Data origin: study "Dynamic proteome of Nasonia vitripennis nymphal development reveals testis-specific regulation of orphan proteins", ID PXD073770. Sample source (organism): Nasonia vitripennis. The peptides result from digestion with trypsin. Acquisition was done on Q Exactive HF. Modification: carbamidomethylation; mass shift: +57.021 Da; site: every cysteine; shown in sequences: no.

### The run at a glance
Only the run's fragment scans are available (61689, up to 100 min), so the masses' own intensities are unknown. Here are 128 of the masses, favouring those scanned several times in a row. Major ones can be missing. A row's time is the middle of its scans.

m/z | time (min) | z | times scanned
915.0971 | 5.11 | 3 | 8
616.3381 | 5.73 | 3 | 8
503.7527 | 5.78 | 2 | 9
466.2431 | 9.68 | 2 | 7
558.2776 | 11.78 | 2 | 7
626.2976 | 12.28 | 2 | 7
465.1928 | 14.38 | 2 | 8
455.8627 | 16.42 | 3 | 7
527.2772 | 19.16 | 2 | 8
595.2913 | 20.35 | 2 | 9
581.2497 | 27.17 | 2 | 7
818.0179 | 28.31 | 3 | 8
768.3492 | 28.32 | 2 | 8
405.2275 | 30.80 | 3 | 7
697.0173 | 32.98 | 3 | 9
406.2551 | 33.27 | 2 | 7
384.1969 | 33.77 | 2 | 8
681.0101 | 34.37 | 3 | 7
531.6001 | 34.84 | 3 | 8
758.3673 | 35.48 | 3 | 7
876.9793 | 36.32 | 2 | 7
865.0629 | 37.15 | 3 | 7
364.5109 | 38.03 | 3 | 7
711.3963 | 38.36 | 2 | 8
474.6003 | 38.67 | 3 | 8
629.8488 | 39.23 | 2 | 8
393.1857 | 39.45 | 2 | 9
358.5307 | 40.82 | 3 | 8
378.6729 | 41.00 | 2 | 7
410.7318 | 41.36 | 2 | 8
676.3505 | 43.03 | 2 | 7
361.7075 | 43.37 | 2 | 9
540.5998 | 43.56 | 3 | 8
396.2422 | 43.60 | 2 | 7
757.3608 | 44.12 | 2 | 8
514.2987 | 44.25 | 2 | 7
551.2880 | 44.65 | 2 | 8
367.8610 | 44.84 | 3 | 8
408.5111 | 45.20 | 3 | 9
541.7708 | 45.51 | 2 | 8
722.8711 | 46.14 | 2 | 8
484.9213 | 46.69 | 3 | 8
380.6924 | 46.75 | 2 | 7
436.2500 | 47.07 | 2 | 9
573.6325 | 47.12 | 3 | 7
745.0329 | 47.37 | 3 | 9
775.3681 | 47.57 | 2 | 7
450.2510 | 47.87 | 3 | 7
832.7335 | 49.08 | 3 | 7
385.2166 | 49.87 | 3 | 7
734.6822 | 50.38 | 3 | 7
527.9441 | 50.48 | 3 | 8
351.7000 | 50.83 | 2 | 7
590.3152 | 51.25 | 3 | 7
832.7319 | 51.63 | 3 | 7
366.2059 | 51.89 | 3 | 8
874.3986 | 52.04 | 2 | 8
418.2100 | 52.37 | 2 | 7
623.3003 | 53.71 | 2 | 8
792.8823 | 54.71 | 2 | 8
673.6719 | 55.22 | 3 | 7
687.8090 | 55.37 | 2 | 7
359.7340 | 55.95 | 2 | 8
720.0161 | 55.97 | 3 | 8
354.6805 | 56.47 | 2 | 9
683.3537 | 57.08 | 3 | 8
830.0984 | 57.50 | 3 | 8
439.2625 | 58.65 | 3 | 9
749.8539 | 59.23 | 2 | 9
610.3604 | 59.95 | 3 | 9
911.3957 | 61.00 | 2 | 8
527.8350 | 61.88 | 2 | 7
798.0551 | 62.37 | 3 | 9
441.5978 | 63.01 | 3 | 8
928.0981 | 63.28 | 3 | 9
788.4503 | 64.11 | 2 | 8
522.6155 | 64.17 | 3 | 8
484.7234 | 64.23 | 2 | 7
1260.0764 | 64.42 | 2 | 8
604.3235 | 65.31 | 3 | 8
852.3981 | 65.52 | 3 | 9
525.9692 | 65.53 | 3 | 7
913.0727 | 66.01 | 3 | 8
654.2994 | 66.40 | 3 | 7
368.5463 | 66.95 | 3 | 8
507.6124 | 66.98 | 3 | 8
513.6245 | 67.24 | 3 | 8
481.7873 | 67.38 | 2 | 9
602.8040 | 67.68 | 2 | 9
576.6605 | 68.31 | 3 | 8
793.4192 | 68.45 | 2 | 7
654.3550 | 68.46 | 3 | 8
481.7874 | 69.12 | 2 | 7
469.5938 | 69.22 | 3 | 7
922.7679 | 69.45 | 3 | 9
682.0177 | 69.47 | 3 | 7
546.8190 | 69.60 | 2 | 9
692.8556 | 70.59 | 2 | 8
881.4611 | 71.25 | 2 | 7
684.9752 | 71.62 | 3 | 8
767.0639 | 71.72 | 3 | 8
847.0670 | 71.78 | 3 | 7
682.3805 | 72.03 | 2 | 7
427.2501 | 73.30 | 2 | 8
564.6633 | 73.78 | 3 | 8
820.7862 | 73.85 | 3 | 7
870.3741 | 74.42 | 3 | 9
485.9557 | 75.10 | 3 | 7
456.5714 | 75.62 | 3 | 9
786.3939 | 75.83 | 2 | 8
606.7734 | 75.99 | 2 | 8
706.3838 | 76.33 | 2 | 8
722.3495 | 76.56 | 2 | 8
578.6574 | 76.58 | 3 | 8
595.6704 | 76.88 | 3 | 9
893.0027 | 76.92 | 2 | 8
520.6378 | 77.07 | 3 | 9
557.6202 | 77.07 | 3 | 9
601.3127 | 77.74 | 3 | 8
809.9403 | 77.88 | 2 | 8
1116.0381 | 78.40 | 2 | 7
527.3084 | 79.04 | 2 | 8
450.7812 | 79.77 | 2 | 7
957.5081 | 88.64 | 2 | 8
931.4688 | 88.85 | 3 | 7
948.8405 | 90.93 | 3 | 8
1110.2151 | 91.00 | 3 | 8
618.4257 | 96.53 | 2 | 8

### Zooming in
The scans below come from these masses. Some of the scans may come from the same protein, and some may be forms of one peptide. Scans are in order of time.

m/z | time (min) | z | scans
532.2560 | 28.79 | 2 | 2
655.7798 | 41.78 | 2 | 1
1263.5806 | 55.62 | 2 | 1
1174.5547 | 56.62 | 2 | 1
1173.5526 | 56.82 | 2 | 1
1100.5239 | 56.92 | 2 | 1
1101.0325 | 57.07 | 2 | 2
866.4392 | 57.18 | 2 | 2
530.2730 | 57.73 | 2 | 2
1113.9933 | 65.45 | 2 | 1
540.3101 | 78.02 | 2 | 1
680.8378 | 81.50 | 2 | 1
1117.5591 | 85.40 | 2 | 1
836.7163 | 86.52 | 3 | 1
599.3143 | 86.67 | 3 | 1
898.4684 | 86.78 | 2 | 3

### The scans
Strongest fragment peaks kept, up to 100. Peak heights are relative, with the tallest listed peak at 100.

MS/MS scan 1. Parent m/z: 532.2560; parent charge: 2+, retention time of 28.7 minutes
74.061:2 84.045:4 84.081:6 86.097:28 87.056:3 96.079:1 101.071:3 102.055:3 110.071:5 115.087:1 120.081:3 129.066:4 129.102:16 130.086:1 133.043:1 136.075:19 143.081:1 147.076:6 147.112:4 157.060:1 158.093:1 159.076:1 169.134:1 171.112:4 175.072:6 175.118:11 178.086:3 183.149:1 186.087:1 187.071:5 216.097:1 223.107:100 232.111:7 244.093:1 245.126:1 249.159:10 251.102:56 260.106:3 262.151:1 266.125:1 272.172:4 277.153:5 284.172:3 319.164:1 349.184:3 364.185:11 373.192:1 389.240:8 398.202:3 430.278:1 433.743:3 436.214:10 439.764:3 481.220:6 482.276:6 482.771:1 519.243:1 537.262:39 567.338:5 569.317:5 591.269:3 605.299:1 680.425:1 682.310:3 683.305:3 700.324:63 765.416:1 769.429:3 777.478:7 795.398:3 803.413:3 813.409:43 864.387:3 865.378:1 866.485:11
Assigned peaks: 175.118 = y(1) +R; 262.151 = y(2) +S; 349.184 = y(3) +S; 436.214 = y(4) +S; 537.262 = y(5) +T; 700.324 = y(6) +Y; 813.409 = y(7) +L; 251.102 = b(2) +SY; 364.185 = b(3) +L; 158.093 = y(1)-NH3; 245.126 = y(2)-NH3; 682.310 = y(6)-H2O; 795.398 = y(7)-H2O; 398.202 = y(7)-H2O++; 223.107 = a(2); 147.076 = SS-CO internal; 157.060 = SS-H2O internal; 175.072 = SS internal; 249.159 = YL-CO internal; 277.153 = YL internal; 74.061 = Imm-T; 86.097 = Imm-L/I; 136.075 = Imm-Y
Hits: {"SYLYTSSSR": "99%"}

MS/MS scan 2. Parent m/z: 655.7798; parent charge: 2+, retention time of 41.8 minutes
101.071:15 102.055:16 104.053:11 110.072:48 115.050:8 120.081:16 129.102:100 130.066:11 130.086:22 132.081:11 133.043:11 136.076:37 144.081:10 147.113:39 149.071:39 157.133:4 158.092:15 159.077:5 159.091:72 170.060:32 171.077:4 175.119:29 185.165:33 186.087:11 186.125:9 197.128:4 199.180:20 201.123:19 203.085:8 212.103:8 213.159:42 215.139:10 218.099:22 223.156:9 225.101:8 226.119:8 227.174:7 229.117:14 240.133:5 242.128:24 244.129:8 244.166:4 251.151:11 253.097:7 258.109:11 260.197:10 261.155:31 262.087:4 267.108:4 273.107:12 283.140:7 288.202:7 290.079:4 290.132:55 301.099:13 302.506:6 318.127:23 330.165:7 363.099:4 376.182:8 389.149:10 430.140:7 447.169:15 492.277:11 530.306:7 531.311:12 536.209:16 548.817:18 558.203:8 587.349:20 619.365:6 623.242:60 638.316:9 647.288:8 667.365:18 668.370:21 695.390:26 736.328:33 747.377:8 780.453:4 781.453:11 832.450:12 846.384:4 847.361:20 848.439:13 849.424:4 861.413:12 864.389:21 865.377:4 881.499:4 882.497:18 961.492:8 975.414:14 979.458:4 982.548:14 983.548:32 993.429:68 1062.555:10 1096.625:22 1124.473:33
Assigned peaks: 147.113 = y(1) +K; 261.155 = y(2) +N; 376.182 = y(3) +D; 536.209 = y(4) +C; 623.242 = y(5) +S; 736.328 = y(6) +I; 864.389 = y(7) +Q; 993.429 = y(8) +E; 1124.473 = y(9) +M; 318.127 = b(2) +WM; 447.169 = b(3) +E; 129.102 = y(1)-H2O; 130.086 = y(1)-NH3; 244.129 = y(2)-NH3; 846.384 = y(7)-H2O; 847.361 = y(7)-NH3; 975.414 = y(8)-H2O; 558.203 = b(4)-NH3; 290.132 = a(2); 363.099 = SCD internal; 389.149 = MEQ internal; 101.071 = Imm-Q; 102.055 = Imm-E; 104.053 = Imm-M; 133.043 = Imm-C(cam); 159.091 = Imm-W
Hits: {"WMEQISCDNK": "99%"}
Probably co-isolated: VLITTLHQNLR [z=2] - 175.119 = y(1); 213.159 = b(2); 288.202 = y(2); 530.306 = y(4); 667.365 = y(5); 881.499 = y(7); 982.548 = y(8)

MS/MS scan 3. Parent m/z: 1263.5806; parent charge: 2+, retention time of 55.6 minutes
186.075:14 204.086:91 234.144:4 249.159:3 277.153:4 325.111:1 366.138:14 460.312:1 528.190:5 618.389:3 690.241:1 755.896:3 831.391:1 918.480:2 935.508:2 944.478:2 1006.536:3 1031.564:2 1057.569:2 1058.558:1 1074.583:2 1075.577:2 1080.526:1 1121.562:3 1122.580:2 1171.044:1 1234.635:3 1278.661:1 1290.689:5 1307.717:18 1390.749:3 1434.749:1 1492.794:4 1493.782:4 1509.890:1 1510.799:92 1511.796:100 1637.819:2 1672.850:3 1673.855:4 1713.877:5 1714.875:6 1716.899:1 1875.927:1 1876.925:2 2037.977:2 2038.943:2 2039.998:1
Assigned peaks: 234.144 = y(2) +SK; 460.312 = y(4) +LI; 618.389 = y(6) +GT; 918.480 = y(9) +DAN; 1031.564 = y(10) +I; 277.153 = b(2) +YL; 1074.583 = b(10); 831.391 = b(8)-NH3; 944.478 = b(9)-NH3; 1057.569 = b(10)-NH3; 249.159 = a(2); 186.075 = HexNAc-H2O; 204.086 = HexNAc; 366.138 = HexHexNAc; 528.190 = Hex2HexNAc; 755.896 = Y1++; 1307.717 = Y0; 1510.799 = Y1; 1713.877 = Y2; 1875.927 = Y3; 2037.977 = Y4; 1511.796 = Y1 M+1; 1714.875 = Y2 M+1; 1876.925 = Y3 M+1
Hits: {"YLIDAN(HexNAc2Hex5)GTLISK via the M+2 peak": "90%"}

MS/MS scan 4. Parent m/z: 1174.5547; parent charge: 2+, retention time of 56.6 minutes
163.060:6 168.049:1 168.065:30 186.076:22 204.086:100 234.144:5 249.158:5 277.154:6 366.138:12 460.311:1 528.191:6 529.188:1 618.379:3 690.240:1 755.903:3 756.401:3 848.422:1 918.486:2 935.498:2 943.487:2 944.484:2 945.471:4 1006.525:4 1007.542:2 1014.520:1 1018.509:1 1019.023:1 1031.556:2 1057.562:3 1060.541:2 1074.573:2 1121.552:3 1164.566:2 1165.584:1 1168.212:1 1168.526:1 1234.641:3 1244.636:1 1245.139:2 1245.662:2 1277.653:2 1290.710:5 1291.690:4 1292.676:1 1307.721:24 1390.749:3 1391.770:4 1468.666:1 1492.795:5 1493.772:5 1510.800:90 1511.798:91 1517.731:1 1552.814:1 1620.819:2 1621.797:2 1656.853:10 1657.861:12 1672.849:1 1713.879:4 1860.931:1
Assigned peaks: 234.144 = y(2) +SK; 460.311 = y(4) +LI; 618.379 = y(6) +GT; 918.486 = y(9) +DAN; 277.154 = b(2) +YL; 1074.573 = b(10); 943.487 = b(9)-H2O; 1057.562 = b(10)-NH3; 249.158 = a(2); 168.065 = HexNAc-2H2O; 186.076 = HexNAc-H2O; 204.086 = HexNAc; 366.138 = HexHexNAc; 528.191 = Hex2HexNAc; 755.903 = Y1++; 1307.721 = Y0; 1510.800 = Y1; 1656.853 = Y1+Fuc; 1713.879 = Y2; 756.401 = Y1++ M+1; 944.484 = b(9)-H2O M+1; 1511.798 = Y1 M+1; 1657.861 = Y1+Fuc M+1
Hits: {"YLIDAN(HexNAc2Hex3Fuc1)GTLISK via the M+2 peak": "90%"}

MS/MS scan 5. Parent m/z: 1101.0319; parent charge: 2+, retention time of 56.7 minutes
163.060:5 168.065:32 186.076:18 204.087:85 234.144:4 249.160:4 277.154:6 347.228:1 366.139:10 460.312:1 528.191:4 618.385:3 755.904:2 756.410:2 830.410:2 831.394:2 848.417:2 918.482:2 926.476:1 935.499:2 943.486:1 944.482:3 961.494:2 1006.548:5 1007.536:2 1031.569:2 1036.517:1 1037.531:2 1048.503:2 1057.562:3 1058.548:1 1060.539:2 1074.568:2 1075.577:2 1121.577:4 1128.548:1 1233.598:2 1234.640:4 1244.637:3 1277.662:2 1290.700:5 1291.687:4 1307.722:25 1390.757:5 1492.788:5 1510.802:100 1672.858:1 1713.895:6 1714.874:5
Assigned peaks: 234.144 = y(2) +SK; 347.228 = y(3) +I; 460.312 = y(4) +L; 618.385 = y(6) +GT; 918.482 = y(9) +DAN; 1031.569 = y(10) +I; 277.154 = b(2) +YL; 848.417 = b(8); 961.494 = b(9) +L; 1074.568 = b(10) +I; 830.410 = b(8)-H2O; 831.394 = b(8)-NH3; 943.486 = b(9)-H2O; 944.482 = b(9)-NH3; 1057.562 = b(10)-NH3; 249.160 = a(2); 168.065 = HexNAc-2H2O; 186.076 = HexNAc-H2O; 204.087 = HexNAc; 366.139 = HexHexNAc; 528.191 = Hex2HexNAc; 755.904 = Y1++; 1307.722 = Y0; 1510.802 = Y1; 1713.895 = Y2; 756.410 = Y1++ M+1; 1075.577 = b(10) M+1
Hits: {"YLIDAN(HexNAc2Hex3)GTLISK via the M+1 peak": "90%"}

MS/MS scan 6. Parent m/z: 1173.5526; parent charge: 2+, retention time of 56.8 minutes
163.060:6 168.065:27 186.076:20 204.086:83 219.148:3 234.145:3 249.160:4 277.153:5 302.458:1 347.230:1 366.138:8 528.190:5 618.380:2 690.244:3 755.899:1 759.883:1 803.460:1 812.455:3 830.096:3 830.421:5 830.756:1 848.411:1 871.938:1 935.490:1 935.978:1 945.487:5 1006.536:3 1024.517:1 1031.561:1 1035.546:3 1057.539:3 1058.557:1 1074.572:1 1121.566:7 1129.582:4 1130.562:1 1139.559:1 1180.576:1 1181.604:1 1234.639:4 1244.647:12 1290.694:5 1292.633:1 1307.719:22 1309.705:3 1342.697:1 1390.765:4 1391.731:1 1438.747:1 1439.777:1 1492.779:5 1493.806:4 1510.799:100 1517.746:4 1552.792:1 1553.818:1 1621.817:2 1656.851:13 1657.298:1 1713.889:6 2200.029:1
Assigned peaks: 234.145 = y(2) +SK; 347.230 = y(3) +I; 618.380 = y(6) +GTL; 803.460 = y(8) +AN; 1031.561 = y(10) +ID; 277.153 = b(2) +YL; 848.411 = b(8); 1074.572 = b(10) +LI; 1057.539 = b(10)-NH3; 249.160 = a(2); 168.065 = HexNAc-2H2O; 186.076 = HexNAc-H2O; 204.086 = HexNAc; 366.138 = HexHexNAc; 528.190 = Hex2HexNAc; 755.899 = Y1++; 1307.719 = Y0; 1510.799 = Y1; 1656.851 = Y1+Fuc; 1713.889 = Y2; 2200.029 = Y5
Hits: {"YLIDAN(HexNAc2Hex3Fuc1)GTLISK": "90%"}

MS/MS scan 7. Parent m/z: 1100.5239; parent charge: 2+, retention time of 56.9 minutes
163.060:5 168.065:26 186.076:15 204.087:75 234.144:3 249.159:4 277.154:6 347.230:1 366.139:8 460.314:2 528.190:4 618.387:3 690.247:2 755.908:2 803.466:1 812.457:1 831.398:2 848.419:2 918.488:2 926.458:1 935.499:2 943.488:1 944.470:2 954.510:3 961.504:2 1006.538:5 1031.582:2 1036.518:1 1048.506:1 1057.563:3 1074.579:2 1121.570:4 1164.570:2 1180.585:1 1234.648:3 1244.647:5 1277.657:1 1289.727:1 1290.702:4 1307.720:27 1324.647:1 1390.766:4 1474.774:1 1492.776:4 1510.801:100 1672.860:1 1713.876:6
Assigned peaks: 234.144 = y(2) +SK; 347.230 = y(3) +I; 460.314 = y(4) +L; 618.387 = y(6) +GT; 803.466 = y(8) +AN; 918.488 = y(9) +D; 1031.582 = y(10) +I; 277.154 = b(2) +YL; 848.419 = b(8); 961.504 = b(9) +L; 1074.579 = b(10) +I; 831.398 = b(8)-NH3; 943.488 = b(9)-H2O; 944.470 = b(9)-NH3; 1057.563 = b(10)-NH3; 249.159 = a(2); 168.065 = HexNAc-2H2O; 186.076 = HexNAc-H2O; 204.087 = HexNAc; 366.139 = HexHexNAc; 528.190 = Hex2HexNAc; 755.908 = Y1++; 1307.720 = Y0; 1510.801 = Y1; 1713.876 = Y2
Hits: {"YLIDAN(HexNAc2Hex3)GTLISK": "90%"}

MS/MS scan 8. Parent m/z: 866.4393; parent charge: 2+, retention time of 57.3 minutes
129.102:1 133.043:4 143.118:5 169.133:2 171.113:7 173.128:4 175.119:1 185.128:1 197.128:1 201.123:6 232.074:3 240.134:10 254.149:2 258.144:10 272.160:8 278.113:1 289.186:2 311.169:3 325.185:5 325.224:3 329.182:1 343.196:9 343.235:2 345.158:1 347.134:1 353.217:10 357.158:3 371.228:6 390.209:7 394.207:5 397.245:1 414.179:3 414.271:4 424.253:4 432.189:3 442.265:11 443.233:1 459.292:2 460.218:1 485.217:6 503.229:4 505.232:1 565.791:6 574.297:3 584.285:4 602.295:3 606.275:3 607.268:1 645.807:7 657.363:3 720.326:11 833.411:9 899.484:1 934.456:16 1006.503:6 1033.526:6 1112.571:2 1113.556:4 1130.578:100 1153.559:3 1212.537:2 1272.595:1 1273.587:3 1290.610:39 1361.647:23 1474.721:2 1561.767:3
Assigned peaks: 175.119 = y(1) +R; 390.209 = y(3) +QS; 505.232 = y(4) +D; 720.326 = y(6) +NT; 833.411 = y(7) +L; 934.456 = y(8) +T; 1033.526 = y(9) +V; 1130.578 = y(10) +P; 565.791 = y(10)++; 1290.610 = y(11) +C; 645.807 = y(11)++; 1361.647 = y(12) +A; 1474.721 = y(13) +L; 1561.767 = y(14) +S; 171.113 = b(2) +AV; 258.144 = b(3) +S; 371.228 = b(4) +L; 442.265 = b(5) +A; 602.295 = b(6) +C; 1112.571 = y(10)-H2O; 1113.556 = y(10)-NH3; 1272.595 = y(11)-H2O; 1273.587 = y(11)-NH3; 240.134 = b(3)-H2O; 353.217 = b(4)-H2O; 424.253 = b(5)-H2O; 584.285 = b(6)-H2O; 143.118 = a(2); 343.235 = a(4); 414.271 = a(5); 574.297 = a(6); 169.133 = PV-CO internal; 173.128 = SL-CO internal; 185.128 = LA internal; 197.128 = PV internal; 201.123 = SL internal; 232.074 = AC internal; 254.149 = SLA-H2O internal; 272.160 = SLA internal; 311.169 = TLN-H2O internal; 329.182 = TLN internal; 345.158 = LAC internal; 357.158 = CPV internal; 432.189 = SLAC internal; 133.043 = Imm-C(cam)
Hits: {"AVSLACPVTLNTDQSR": "99%"}

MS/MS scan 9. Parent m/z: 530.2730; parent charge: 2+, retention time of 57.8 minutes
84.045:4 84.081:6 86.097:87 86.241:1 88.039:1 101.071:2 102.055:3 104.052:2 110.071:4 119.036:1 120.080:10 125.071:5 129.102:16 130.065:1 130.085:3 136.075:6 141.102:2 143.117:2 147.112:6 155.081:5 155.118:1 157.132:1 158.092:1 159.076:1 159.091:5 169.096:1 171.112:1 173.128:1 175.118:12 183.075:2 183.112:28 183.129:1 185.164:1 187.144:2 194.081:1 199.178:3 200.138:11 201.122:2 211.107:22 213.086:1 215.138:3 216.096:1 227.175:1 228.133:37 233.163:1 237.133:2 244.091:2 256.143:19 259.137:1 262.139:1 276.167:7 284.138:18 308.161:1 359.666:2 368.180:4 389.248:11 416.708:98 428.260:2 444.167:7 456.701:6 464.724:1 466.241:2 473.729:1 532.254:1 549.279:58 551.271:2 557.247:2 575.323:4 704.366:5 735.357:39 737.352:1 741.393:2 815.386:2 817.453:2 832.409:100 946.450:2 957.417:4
Assigned peaks: 175.118 = y(1) +R; 276.167 = y(2) +T; 389.248 = y(3) +I; 549.279 = y(4) +C; 735.357 = y(5) +W; 368.180 = y(5)++; 832.409 = y(6) +P; 416.708 = y(6)++; 946.450 = y(7) +N; 473.729 = y(7)++; 228.133 = b(2) +LN; 158.092 = y(1)-NH3; 259.137 = y(2)-NH3; 532.254 = y(4)-NH3; 359.666 = y(5)-NH3++; 815.386 = y(6)-NH3; 464.724 = y(7)-H2O++; 211.107 = b(2)-NH3; 308.161 = b(3)-NH3; 200.138 = a(2); 187.144 = IT-CO internal; 215.138 = IT internal; 256.143 = PW-CO internal; 284.138 = PW internal; 444.167 = PWC internal; 557.247 = PWCI internal; 86.097 = Imm-L/I; 159.091 = Imm-W
Hits: {"LNPWCITR": "99%"}

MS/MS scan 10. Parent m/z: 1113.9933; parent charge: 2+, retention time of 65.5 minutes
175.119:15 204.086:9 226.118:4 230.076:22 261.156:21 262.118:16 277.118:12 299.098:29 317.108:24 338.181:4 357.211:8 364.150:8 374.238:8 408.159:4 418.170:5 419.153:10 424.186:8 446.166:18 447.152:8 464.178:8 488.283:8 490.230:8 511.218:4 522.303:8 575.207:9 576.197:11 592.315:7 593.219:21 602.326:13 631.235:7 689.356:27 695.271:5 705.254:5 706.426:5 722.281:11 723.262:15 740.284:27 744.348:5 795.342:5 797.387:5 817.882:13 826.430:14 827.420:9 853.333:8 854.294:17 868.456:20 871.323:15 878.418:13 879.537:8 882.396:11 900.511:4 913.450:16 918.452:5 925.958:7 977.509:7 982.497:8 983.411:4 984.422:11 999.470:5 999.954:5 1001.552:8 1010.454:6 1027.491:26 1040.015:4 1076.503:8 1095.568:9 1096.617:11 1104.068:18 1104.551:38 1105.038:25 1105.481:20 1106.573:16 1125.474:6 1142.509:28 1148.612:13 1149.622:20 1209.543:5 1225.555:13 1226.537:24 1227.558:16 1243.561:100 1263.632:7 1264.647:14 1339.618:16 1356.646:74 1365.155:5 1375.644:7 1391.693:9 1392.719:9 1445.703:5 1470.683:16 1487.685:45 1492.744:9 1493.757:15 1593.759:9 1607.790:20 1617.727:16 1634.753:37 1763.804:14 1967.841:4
Assigned peaks: 261.156 = y(2) +NK; 374.238 = y(3) +L; 488.283 = y(4) +N; 602.326 = y(5) +N; 689.356 = y(6) +S; 913.450 = y(8) +SH; 1027.491 = y(9) +N; 1142.509 = y(10) +D; 1243.561 = y(11) +T; 1356.646 = y(12) +I; 1487.685 = y(13) +M; 744.348 = y(13)++; 1634.753 = y(14) +F; 817.882 = y(14)++; 1763.804 = y(15) +E; 882.396 = y(15)++; 230.076 = b(2) +DN; 317.108 = b(3) +S; 464.178 = b(4) +F; 593.219 = b(5) +E; 740.284 = b(6) +F; 871.323 = b(7) +M; 984.422 = b(8) +I; 357.211 = y(3)-NH3; 1010.454 = y(9)-NH3; 1225.555 = y(11)-H2O; 1226.537 = y(11)-NH3; 1339.618 = y(12)-NH3; 1617.727 = y(14)-NH3; 299.098 = b(3)-H2O; 446.166 = b(4)-H2O; 447.152 = b(4)-NH3; 575.207 = b(5)-H2O; 576.197 = b(5)-NH3; 722.281 = b(6)-H2O; 723.262 = b(6)-NH3; 854.294 = b(7)-NH3; 1105.481 = parent-NH3++; 277.118 = FE internal; 364.150 = SFE internal; 408.159 = EFM internal; 424.186 = FEF internal; 511.218 = SFEF internal
Hits: {"DNSFEFMITDNSHSNNLNK": "99%"}

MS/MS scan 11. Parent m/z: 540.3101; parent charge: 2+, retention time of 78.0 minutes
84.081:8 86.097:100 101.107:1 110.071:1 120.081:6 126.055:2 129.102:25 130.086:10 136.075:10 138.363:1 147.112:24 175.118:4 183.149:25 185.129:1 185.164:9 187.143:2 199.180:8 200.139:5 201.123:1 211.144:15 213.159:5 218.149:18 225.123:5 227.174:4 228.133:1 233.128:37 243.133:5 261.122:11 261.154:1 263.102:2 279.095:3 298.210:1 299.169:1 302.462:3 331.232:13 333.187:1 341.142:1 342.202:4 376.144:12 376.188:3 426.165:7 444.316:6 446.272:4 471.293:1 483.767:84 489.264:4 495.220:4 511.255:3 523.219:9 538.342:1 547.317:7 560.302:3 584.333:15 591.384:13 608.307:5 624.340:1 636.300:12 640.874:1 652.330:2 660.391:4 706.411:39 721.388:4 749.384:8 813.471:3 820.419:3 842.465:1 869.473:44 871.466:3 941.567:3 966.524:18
Assigned peaks: 147.112 = y(1) +K; 218.149 = y(2) +A; 331.232 = y(3) +L; 444.316 = y(4) +I; 591.384 = y(5) +F; 706.411 = y(6) +D; 869.473 = y(7) +Y; 966.524 = y(8) +P; 483.767 = y(8)++; 211.144 = b(2) +LP; 636.300 = b(5) +YDF; 749.384 = b(6) +I; 129.102 = y(1)-H2O; 130.086 = y(1)-NH3; 200.139 = y(2)-H2O; 201.123 = y(2)-NH3; 183.149 = a(2); 608.307 = a(5); 721.388 = a(6); 185.129 = LA internal; 199.180 = IL-CO internal; 227.174 = IL internal; 233.128 = PY-CO internal; 261.122 = PY internal; 263.102 = DF internal; 279.095 = YD internal; 298.210 = ILA internal; 376.188 = DFI internal; 426.165 = YDF internal; 523.219 = PYDF internal; 84.081 = Imm-K-NH3; 86.097 = Imm-L/I; 101.107 = Imm-K; 120.081 = Imm-F; 136.075 = Imm-Y
Hits: {"LPYDFILAK": "99%"}

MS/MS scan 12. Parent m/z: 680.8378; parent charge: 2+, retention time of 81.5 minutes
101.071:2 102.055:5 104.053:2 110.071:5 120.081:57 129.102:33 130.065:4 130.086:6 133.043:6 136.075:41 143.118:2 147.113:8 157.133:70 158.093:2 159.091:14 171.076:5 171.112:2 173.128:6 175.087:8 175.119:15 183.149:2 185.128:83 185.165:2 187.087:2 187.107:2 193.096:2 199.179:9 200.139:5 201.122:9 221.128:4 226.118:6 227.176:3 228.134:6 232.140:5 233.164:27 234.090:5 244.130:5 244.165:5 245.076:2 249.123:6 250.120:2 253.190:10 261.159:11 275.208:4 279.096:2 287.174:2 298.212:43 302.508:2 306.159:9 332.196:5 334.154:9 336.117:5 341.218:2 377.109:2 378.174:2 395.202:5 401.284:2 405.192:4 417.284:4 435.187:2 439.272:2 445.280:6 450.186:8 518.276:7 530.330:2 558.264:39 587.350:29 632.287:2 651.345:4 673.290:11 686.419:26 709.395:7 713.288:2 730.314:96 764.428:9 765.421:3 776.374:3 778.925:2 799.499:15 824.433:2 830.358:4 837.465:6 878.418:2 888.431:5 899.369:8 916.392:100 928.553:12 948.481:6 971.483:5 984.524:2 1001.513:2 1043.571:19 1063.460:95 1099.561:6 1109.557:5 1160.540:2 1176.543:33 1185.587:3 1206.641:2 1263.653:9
Assigned peaks: 175.119 = y(1) +R; 232.140 = y(2) +G; 395.202 = y(3) +Y; 558.264 = y(4) +Y; 673.290 = y(5) +D; 730.314 = y(6) +G; 916.392 = y(7) +W; 1063.460 = y(8) +F; 1176.543 = y(9) +I; 185.128 = b(2) +AI; 298.212 = b(3) +I; 445.280 = b(4) +F; 158.093 = y(1)-NH3; 378.174 = y(3)-NH3; 713.288 = y(6)-NH3; 899.369 = y(7)-NH3; 450.186 = y(7)-NH3++; 157.133 = a(2); 417.284 = a(4); 199.179 = II-CO internal; 227.176 = II internal; 233.164 = IF-CO internal; 261.159 = IF internal; 279.096 = DY internal; 306.159 = FW-CO internal; 334.154 = FW internal; 336.117 = GDY internal; 120.081 = Imm-F; 136.075 = Imm-Y; 159.091 = Imm-W
Hits: {"AIIFWGDYYGR": "99%"}

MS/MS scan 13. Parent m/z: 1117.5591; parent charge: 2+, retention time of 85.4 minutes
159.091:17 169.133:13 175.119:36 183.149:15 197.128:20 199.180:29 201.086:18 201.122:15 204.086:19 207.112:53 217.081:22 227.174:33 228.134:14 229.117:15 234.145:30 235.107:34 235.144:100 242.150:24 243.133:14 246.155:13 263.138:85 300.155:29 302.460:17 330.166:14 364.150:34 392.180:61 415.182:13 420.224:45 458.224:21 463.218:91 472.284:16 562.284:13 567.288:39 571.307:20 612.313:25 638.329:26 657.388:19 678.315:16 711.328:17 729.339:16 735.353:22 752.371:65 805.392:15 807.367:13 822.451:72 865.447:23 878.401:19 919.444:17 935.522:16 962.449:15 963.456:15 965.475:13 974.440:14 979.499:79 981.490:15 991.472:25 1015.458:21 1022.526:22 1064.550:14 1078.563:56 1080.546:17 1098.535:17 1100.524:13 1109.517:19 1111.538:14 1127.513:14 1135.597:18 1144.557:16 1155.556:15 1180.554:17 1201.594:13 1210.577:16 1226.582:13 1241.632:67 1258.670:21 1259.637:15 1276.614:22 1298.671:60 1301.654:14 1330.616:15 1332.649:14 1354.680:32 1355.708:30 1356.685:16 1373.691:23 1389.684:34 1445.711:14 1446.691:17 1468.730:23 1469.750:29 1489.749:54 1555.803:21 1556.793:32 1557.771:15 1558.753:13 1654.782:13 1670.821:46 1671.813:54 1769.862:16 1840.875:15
Assigned peaks: 234.145 = y(2) +SK; 420.224 = y(3) +W; 567.288 = y(4) +F; 638.329 = y(5) +A; 752.371 = y(6) +N; 865.447 = y(7) +I; 979.499 = y(8) +N; 1078.563 = y(9) +V; 1241.632 = y(10) +Y; 1555.803 = y(13) +SNL; 1670.821 = y(14) +D; 1769.862 = y(15) +V; 263.138 = b(2) +YV; 392.180 = b(3) +E; 463.218 = b(4) +A; 562.284 = b(5) +V; 878.401 = b(8) +DSN; 991.472 = b(9) +L; 735.353 = y(6)-NH3; 612.313 = y(10)-H2O++; 974.440 = b(9)-NH3; 235.144 = a(2); 300.155 = VEA internal; 415.182 = EAVD internal; 159.091 = Imm-W; 1556.793 = y(13) M+1; 1671.813 = y(14) M+1
Hits: {"YVEAVDSNLYVNINAFWSK via the M+2 peak": "99%"}

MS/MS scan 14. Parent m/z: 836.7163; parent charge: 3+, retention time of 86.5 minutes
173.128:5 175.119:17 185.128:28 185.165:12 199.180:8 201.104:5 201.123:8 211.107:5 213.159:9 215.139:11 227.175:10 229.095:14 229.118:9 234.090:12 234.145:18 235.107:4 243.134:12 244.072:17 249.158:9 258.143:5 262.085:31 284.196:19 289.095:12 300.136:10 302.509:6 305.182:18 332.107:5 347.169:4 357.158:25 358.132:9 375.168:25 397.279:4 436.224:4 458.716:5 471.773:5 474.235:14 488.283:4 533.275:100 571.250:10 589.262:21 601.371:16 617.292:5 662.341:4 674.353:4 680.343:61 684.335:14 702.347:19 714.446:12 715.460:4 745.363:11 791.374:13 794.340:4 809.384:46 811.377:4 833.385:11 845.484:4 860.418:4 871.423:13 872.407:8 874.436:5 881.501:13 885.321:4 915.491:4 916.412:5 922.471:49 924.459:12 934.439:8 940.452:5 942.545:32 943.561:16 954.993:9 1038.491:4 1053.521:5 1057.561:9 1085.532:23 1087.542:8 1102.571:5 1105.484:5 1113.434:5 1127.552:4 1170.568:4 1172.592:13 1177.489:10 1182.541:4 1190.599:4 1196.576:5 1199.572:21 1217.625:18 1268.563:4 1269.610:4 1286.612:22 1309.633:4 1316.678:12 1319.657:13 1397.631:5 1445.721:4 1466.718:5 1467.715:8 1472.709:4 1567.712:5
Assigned peaks: 234.145 = y(2) +SK; 305.182 = y(3) +A; 436.224 = y(4) +M; 533.275 = y(5) +P; 680.343 = y(6) +F; 809.384 = y(7) +E; 922.471 = y(8) +L; 1085.532 = y(9) +Y; 1199.572 = y(10) +N; 1286.612 = y(11) +S; 262.085 = b(2) +CT; 375.168 = b(3) +I; 474.235 = b(4) +V; 589.262 = b(5) +D; 702.347 = b(6) +L; 833.385 = b(7) +M; 934.439 = b(8) +T; 662.341 = y(6)-H2O; 791.374 = y(7)-H2O; 1182.541 = y(10)-NH3; 1397.631 = y(12)-NH3; 244.072 = b(2)-H2O; 357.158 = b(3)-H2O; 571.250 = b(5)-H2O; 684.335 = b(6)-H2O; 916.412 = b(8)-H2O; 234.090 = a(2); 347.169 = a(3); 674.353 = a(6); 185.165 = IV-CO internal; 201.123 = DL-CO internal; 213.159 = IV internal; 215.139 = TI internal; 229.118 = DL internal; 243.134 = LE internal; 289.095 = CQ internal; 300.136 = PMA internal
Hits: {"CTIVDLMTCQSNYLEFPMASK": "99%"}

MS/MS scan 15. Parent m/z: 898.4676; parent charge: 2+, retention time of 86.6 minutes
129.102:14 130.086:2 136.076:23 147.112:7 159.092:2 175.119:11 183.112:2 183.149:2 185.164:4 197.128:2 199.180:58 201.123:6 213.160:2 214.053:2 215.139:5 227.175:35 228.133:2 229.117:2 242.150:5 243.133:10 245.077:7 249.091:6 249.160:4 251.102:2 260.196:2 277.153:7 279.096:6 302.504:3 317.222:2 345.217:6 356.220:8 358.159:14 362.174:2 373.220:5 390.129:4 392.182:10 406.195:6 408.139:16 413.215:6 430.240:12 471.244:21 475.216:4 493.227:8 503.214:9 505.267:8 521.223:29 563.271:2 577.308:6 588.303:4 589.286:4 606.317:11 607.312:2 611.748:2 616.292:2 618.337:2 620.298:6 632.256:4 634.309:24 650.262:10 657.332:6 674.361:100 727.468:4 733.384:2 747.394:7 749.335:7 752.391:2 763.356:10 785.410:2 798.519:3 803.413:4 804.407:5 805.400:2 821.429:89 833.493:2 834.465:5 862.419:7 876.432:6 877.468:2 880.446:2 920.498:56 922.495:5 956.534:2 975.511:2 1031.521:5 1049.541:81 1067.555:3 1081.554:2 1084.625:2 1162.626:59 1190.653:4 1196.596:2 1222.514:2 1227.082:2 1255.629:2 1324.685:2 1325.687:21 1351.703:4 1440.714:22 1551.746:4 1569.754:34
Assigned peaks: 175.119 = y(1) +R; 373.220 = y(3) +PT; 430.240 = y(4) +G; 577.308 = y(5) +F; 674.361 = y(6) +P; 821.429 = y(7) +F; 920.498 = y(8) +V; 1049.541 = y(9) +E; 1162.626 = y(10) +L; 1325.687 = y(11) +Y; 1440.714 = y(12) +D; 1569.754 = y(13) +E; 227.175 = b(2) +II; 356.220 = b(3) +E; 471.244 = b(4) +D; 634.309 = b(5) +Y; 747.394 = b(6) +L; 876.432 = b(7) +E; 975.511 = b(8) +V; 413.215 = y(4)-NH3; 657.332 = y(6)-NH3; 803.413 = y(7)-H2O; 804.407 = y(7)-NH3; 1031.521 = y(9)-H2O; 1551.746 = y(13)-H2O; 616.292 = b(5)-H2O; 199.180 = a(2); 606.317 = a(5); 201.123 = EV-CO internal; 215.139 = IE-CO internal; 229.117 = EV internal; 243.133 = IE internal; 245.077 = ED internal; 249.160 = YL-CO internal; 251.102 = DY-CO internal; 277.153 = YL internal; 279.096 = DY internal; 358.159 = IED internal; 390.129 = EDY-H2O internal; 392.182 = DYL internal; 406.195 = YLE internal; 408.139 = EDY internal; 505.267 = YLEV internal; 521.223 = IEDY internal; 136.076 = Imm-Y
Hits: {"IIEDYLEVFPFGPTR": "99%"}

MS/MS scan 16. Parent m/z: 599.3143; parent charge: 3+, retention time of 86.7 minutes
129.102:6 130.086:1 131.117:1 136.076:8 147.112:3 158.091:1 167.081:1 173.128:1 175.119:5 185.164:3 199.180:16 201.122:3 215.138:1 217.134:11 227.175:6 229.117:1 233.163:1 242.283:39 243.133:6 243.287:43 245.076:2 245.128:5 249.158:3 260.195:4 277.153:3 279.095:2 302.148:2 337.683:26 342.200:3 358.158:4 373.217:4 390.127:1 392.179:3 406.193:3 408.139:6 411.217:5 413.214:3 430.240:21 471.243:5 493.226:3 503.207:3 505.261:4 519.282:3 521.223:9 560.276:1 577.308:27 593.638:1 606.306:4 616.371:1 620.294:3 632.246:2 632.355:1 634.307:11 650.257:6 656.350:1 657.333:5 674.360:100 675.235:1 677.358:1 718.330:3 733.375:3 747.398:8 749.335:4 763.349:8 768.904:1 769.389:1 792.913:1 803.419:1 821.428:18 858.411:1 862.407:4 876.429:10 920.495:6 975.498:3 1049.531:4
Same neutral mass as scan 15, at another charge and at about the same time. Recurring here: that scan's y(1), y(3), y(4), y(5), y(6), y(7), y(8) and y(9).
Assigned peaks: 175.119 = y(1) +R; 373.217 = y(3) +PT; 430.240 = y(4) +G; 577.308 = y(5) +F; 674.360 = y(6) +P; 337.683 = y(6)++; 821.428 = y(7) +F; 411.217 = y(7)++; 920.495 = y(8) +V; 1049.531 = y(9) +E; 227.175 = b(2) +II; 471.243 = b(4) +ED; 634.307 = b(5) +Y; 747.398 = b(6) +L; 876.429 = b(7) +E; 975.498 = b(8) +V; 158.091 = y(1)-NH3; 413.214 = y(4)-NH3; 560.276 = y(5)-NH3; 656.350 = y(6)-H2O; 657.333 = y(6)-NH3; 803.419 = y(7)-H2O; 199.180 = a(2); 593.638 = parent-NH3+++; 201.122 = EV-CO internal; 215.138 = IE-CO internal; 217.134 = FP-CO internal; 229.117 = EV internal; 243.133 = IE internal; 245.076 = ED internal; 245.128 = FP internal; 249.158 = YL-CO internal; 277.153 = YL internal; 279.095 = DY internal; 302.148 = PFG internal; 342.200 = LEV internal; 358.158 = IED internal; 390.127 = EDY-H2O internal; 392.179 = DYL internal; 406.193 = YLE internal; 408.139 = EDY internal; 505.261 = YLEV internal; 521.223 = IEDY internal; 136.076 = Imm-Y
Hits: {"IIEDYLEVFPFGPTR": "99%"}

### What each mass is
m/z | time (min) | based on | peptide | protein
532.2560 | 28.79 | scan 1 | SYLYTSSSR | Uncharacterized protein (A0A7M7LIW5)
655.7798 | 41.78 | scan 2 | WMEQISCDNK | Uncharacterized protein (A0A7M7LIW5)
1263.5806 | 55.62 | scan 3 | YLIDAN(HexNAc2Hex5)GTLISK via the M+2 peak | Uncharacterized protein (A0A7M7LIW5)
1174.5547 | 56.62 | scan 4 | YLIDAN(HexNAc2Hex3Fuc1)GTLISK via the M+2 peak | Uncharacterized protein (A0A7M7LIW5)
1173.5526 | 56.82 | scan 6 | YLIDAN(HexNAc2Hex3Fuc1)GTLISK | Uncharacterized protein (A0A7M7LIW5)
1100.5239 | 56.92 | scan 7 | YLIDAN(HexNAc2Hex3)GTLISK | Uncharacterized protein (A0A7M7LIW5)
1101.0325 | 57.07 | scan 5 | YLIDAN(HexNAc2Hex3)GTLISK via the M+1 peak | Uncharacterized protein (A0A7M7LIW5)
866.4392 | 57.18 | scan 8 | AVSLACPVTLNTDQSR | Uncharacterized protein (A0A7M7LIW5)
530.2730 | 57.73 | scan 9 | LNPWCITR | Uncharacterized protein (A0A7M7LIW5)
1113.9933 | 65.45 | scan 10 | DNSFEFMITDNSHSNNLNK | Uncharacterized protein (A0A7M7LIW5)
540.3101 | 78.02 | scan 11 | LPYDFILAK | Uncharacterized protein (A0A7M7LIW5)
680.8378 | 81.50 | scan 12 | AIIFWGDYYGR | Uncharacterized protein (A0A7M7LIW5)
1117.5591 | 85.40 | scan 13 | YVEAVDSNLYVNINAFWSK via the M+2 peak | Uncharacterized protein (A0A7M7LIW5)
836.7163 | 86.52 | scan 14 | CTIVDLMTCQSNYLEFPMASK | Uncharacterized protein (A0A7M7LIW5)
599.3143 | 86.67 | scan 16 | IIEDYLEVFPFGPTR | Uncharacterized protein (A0A7M7LIW5)
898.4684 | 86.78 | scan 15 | IIEDYLEVFPFGPTR | Uncharacterized protein (A0A7M7LIW5)

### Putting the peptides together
- Scans 1, 2, 3, 4, 5, 6, 7, 8, 9, 10, 11, 12, 13, 14, 15 and 16: 11 peptides of Uncharacterized protein (100115743, A0A7M7LIW5). These scans cover residues 32-50, 78-119, 127-156, 163-201, 218-226 and 350-359 of its 413 residues.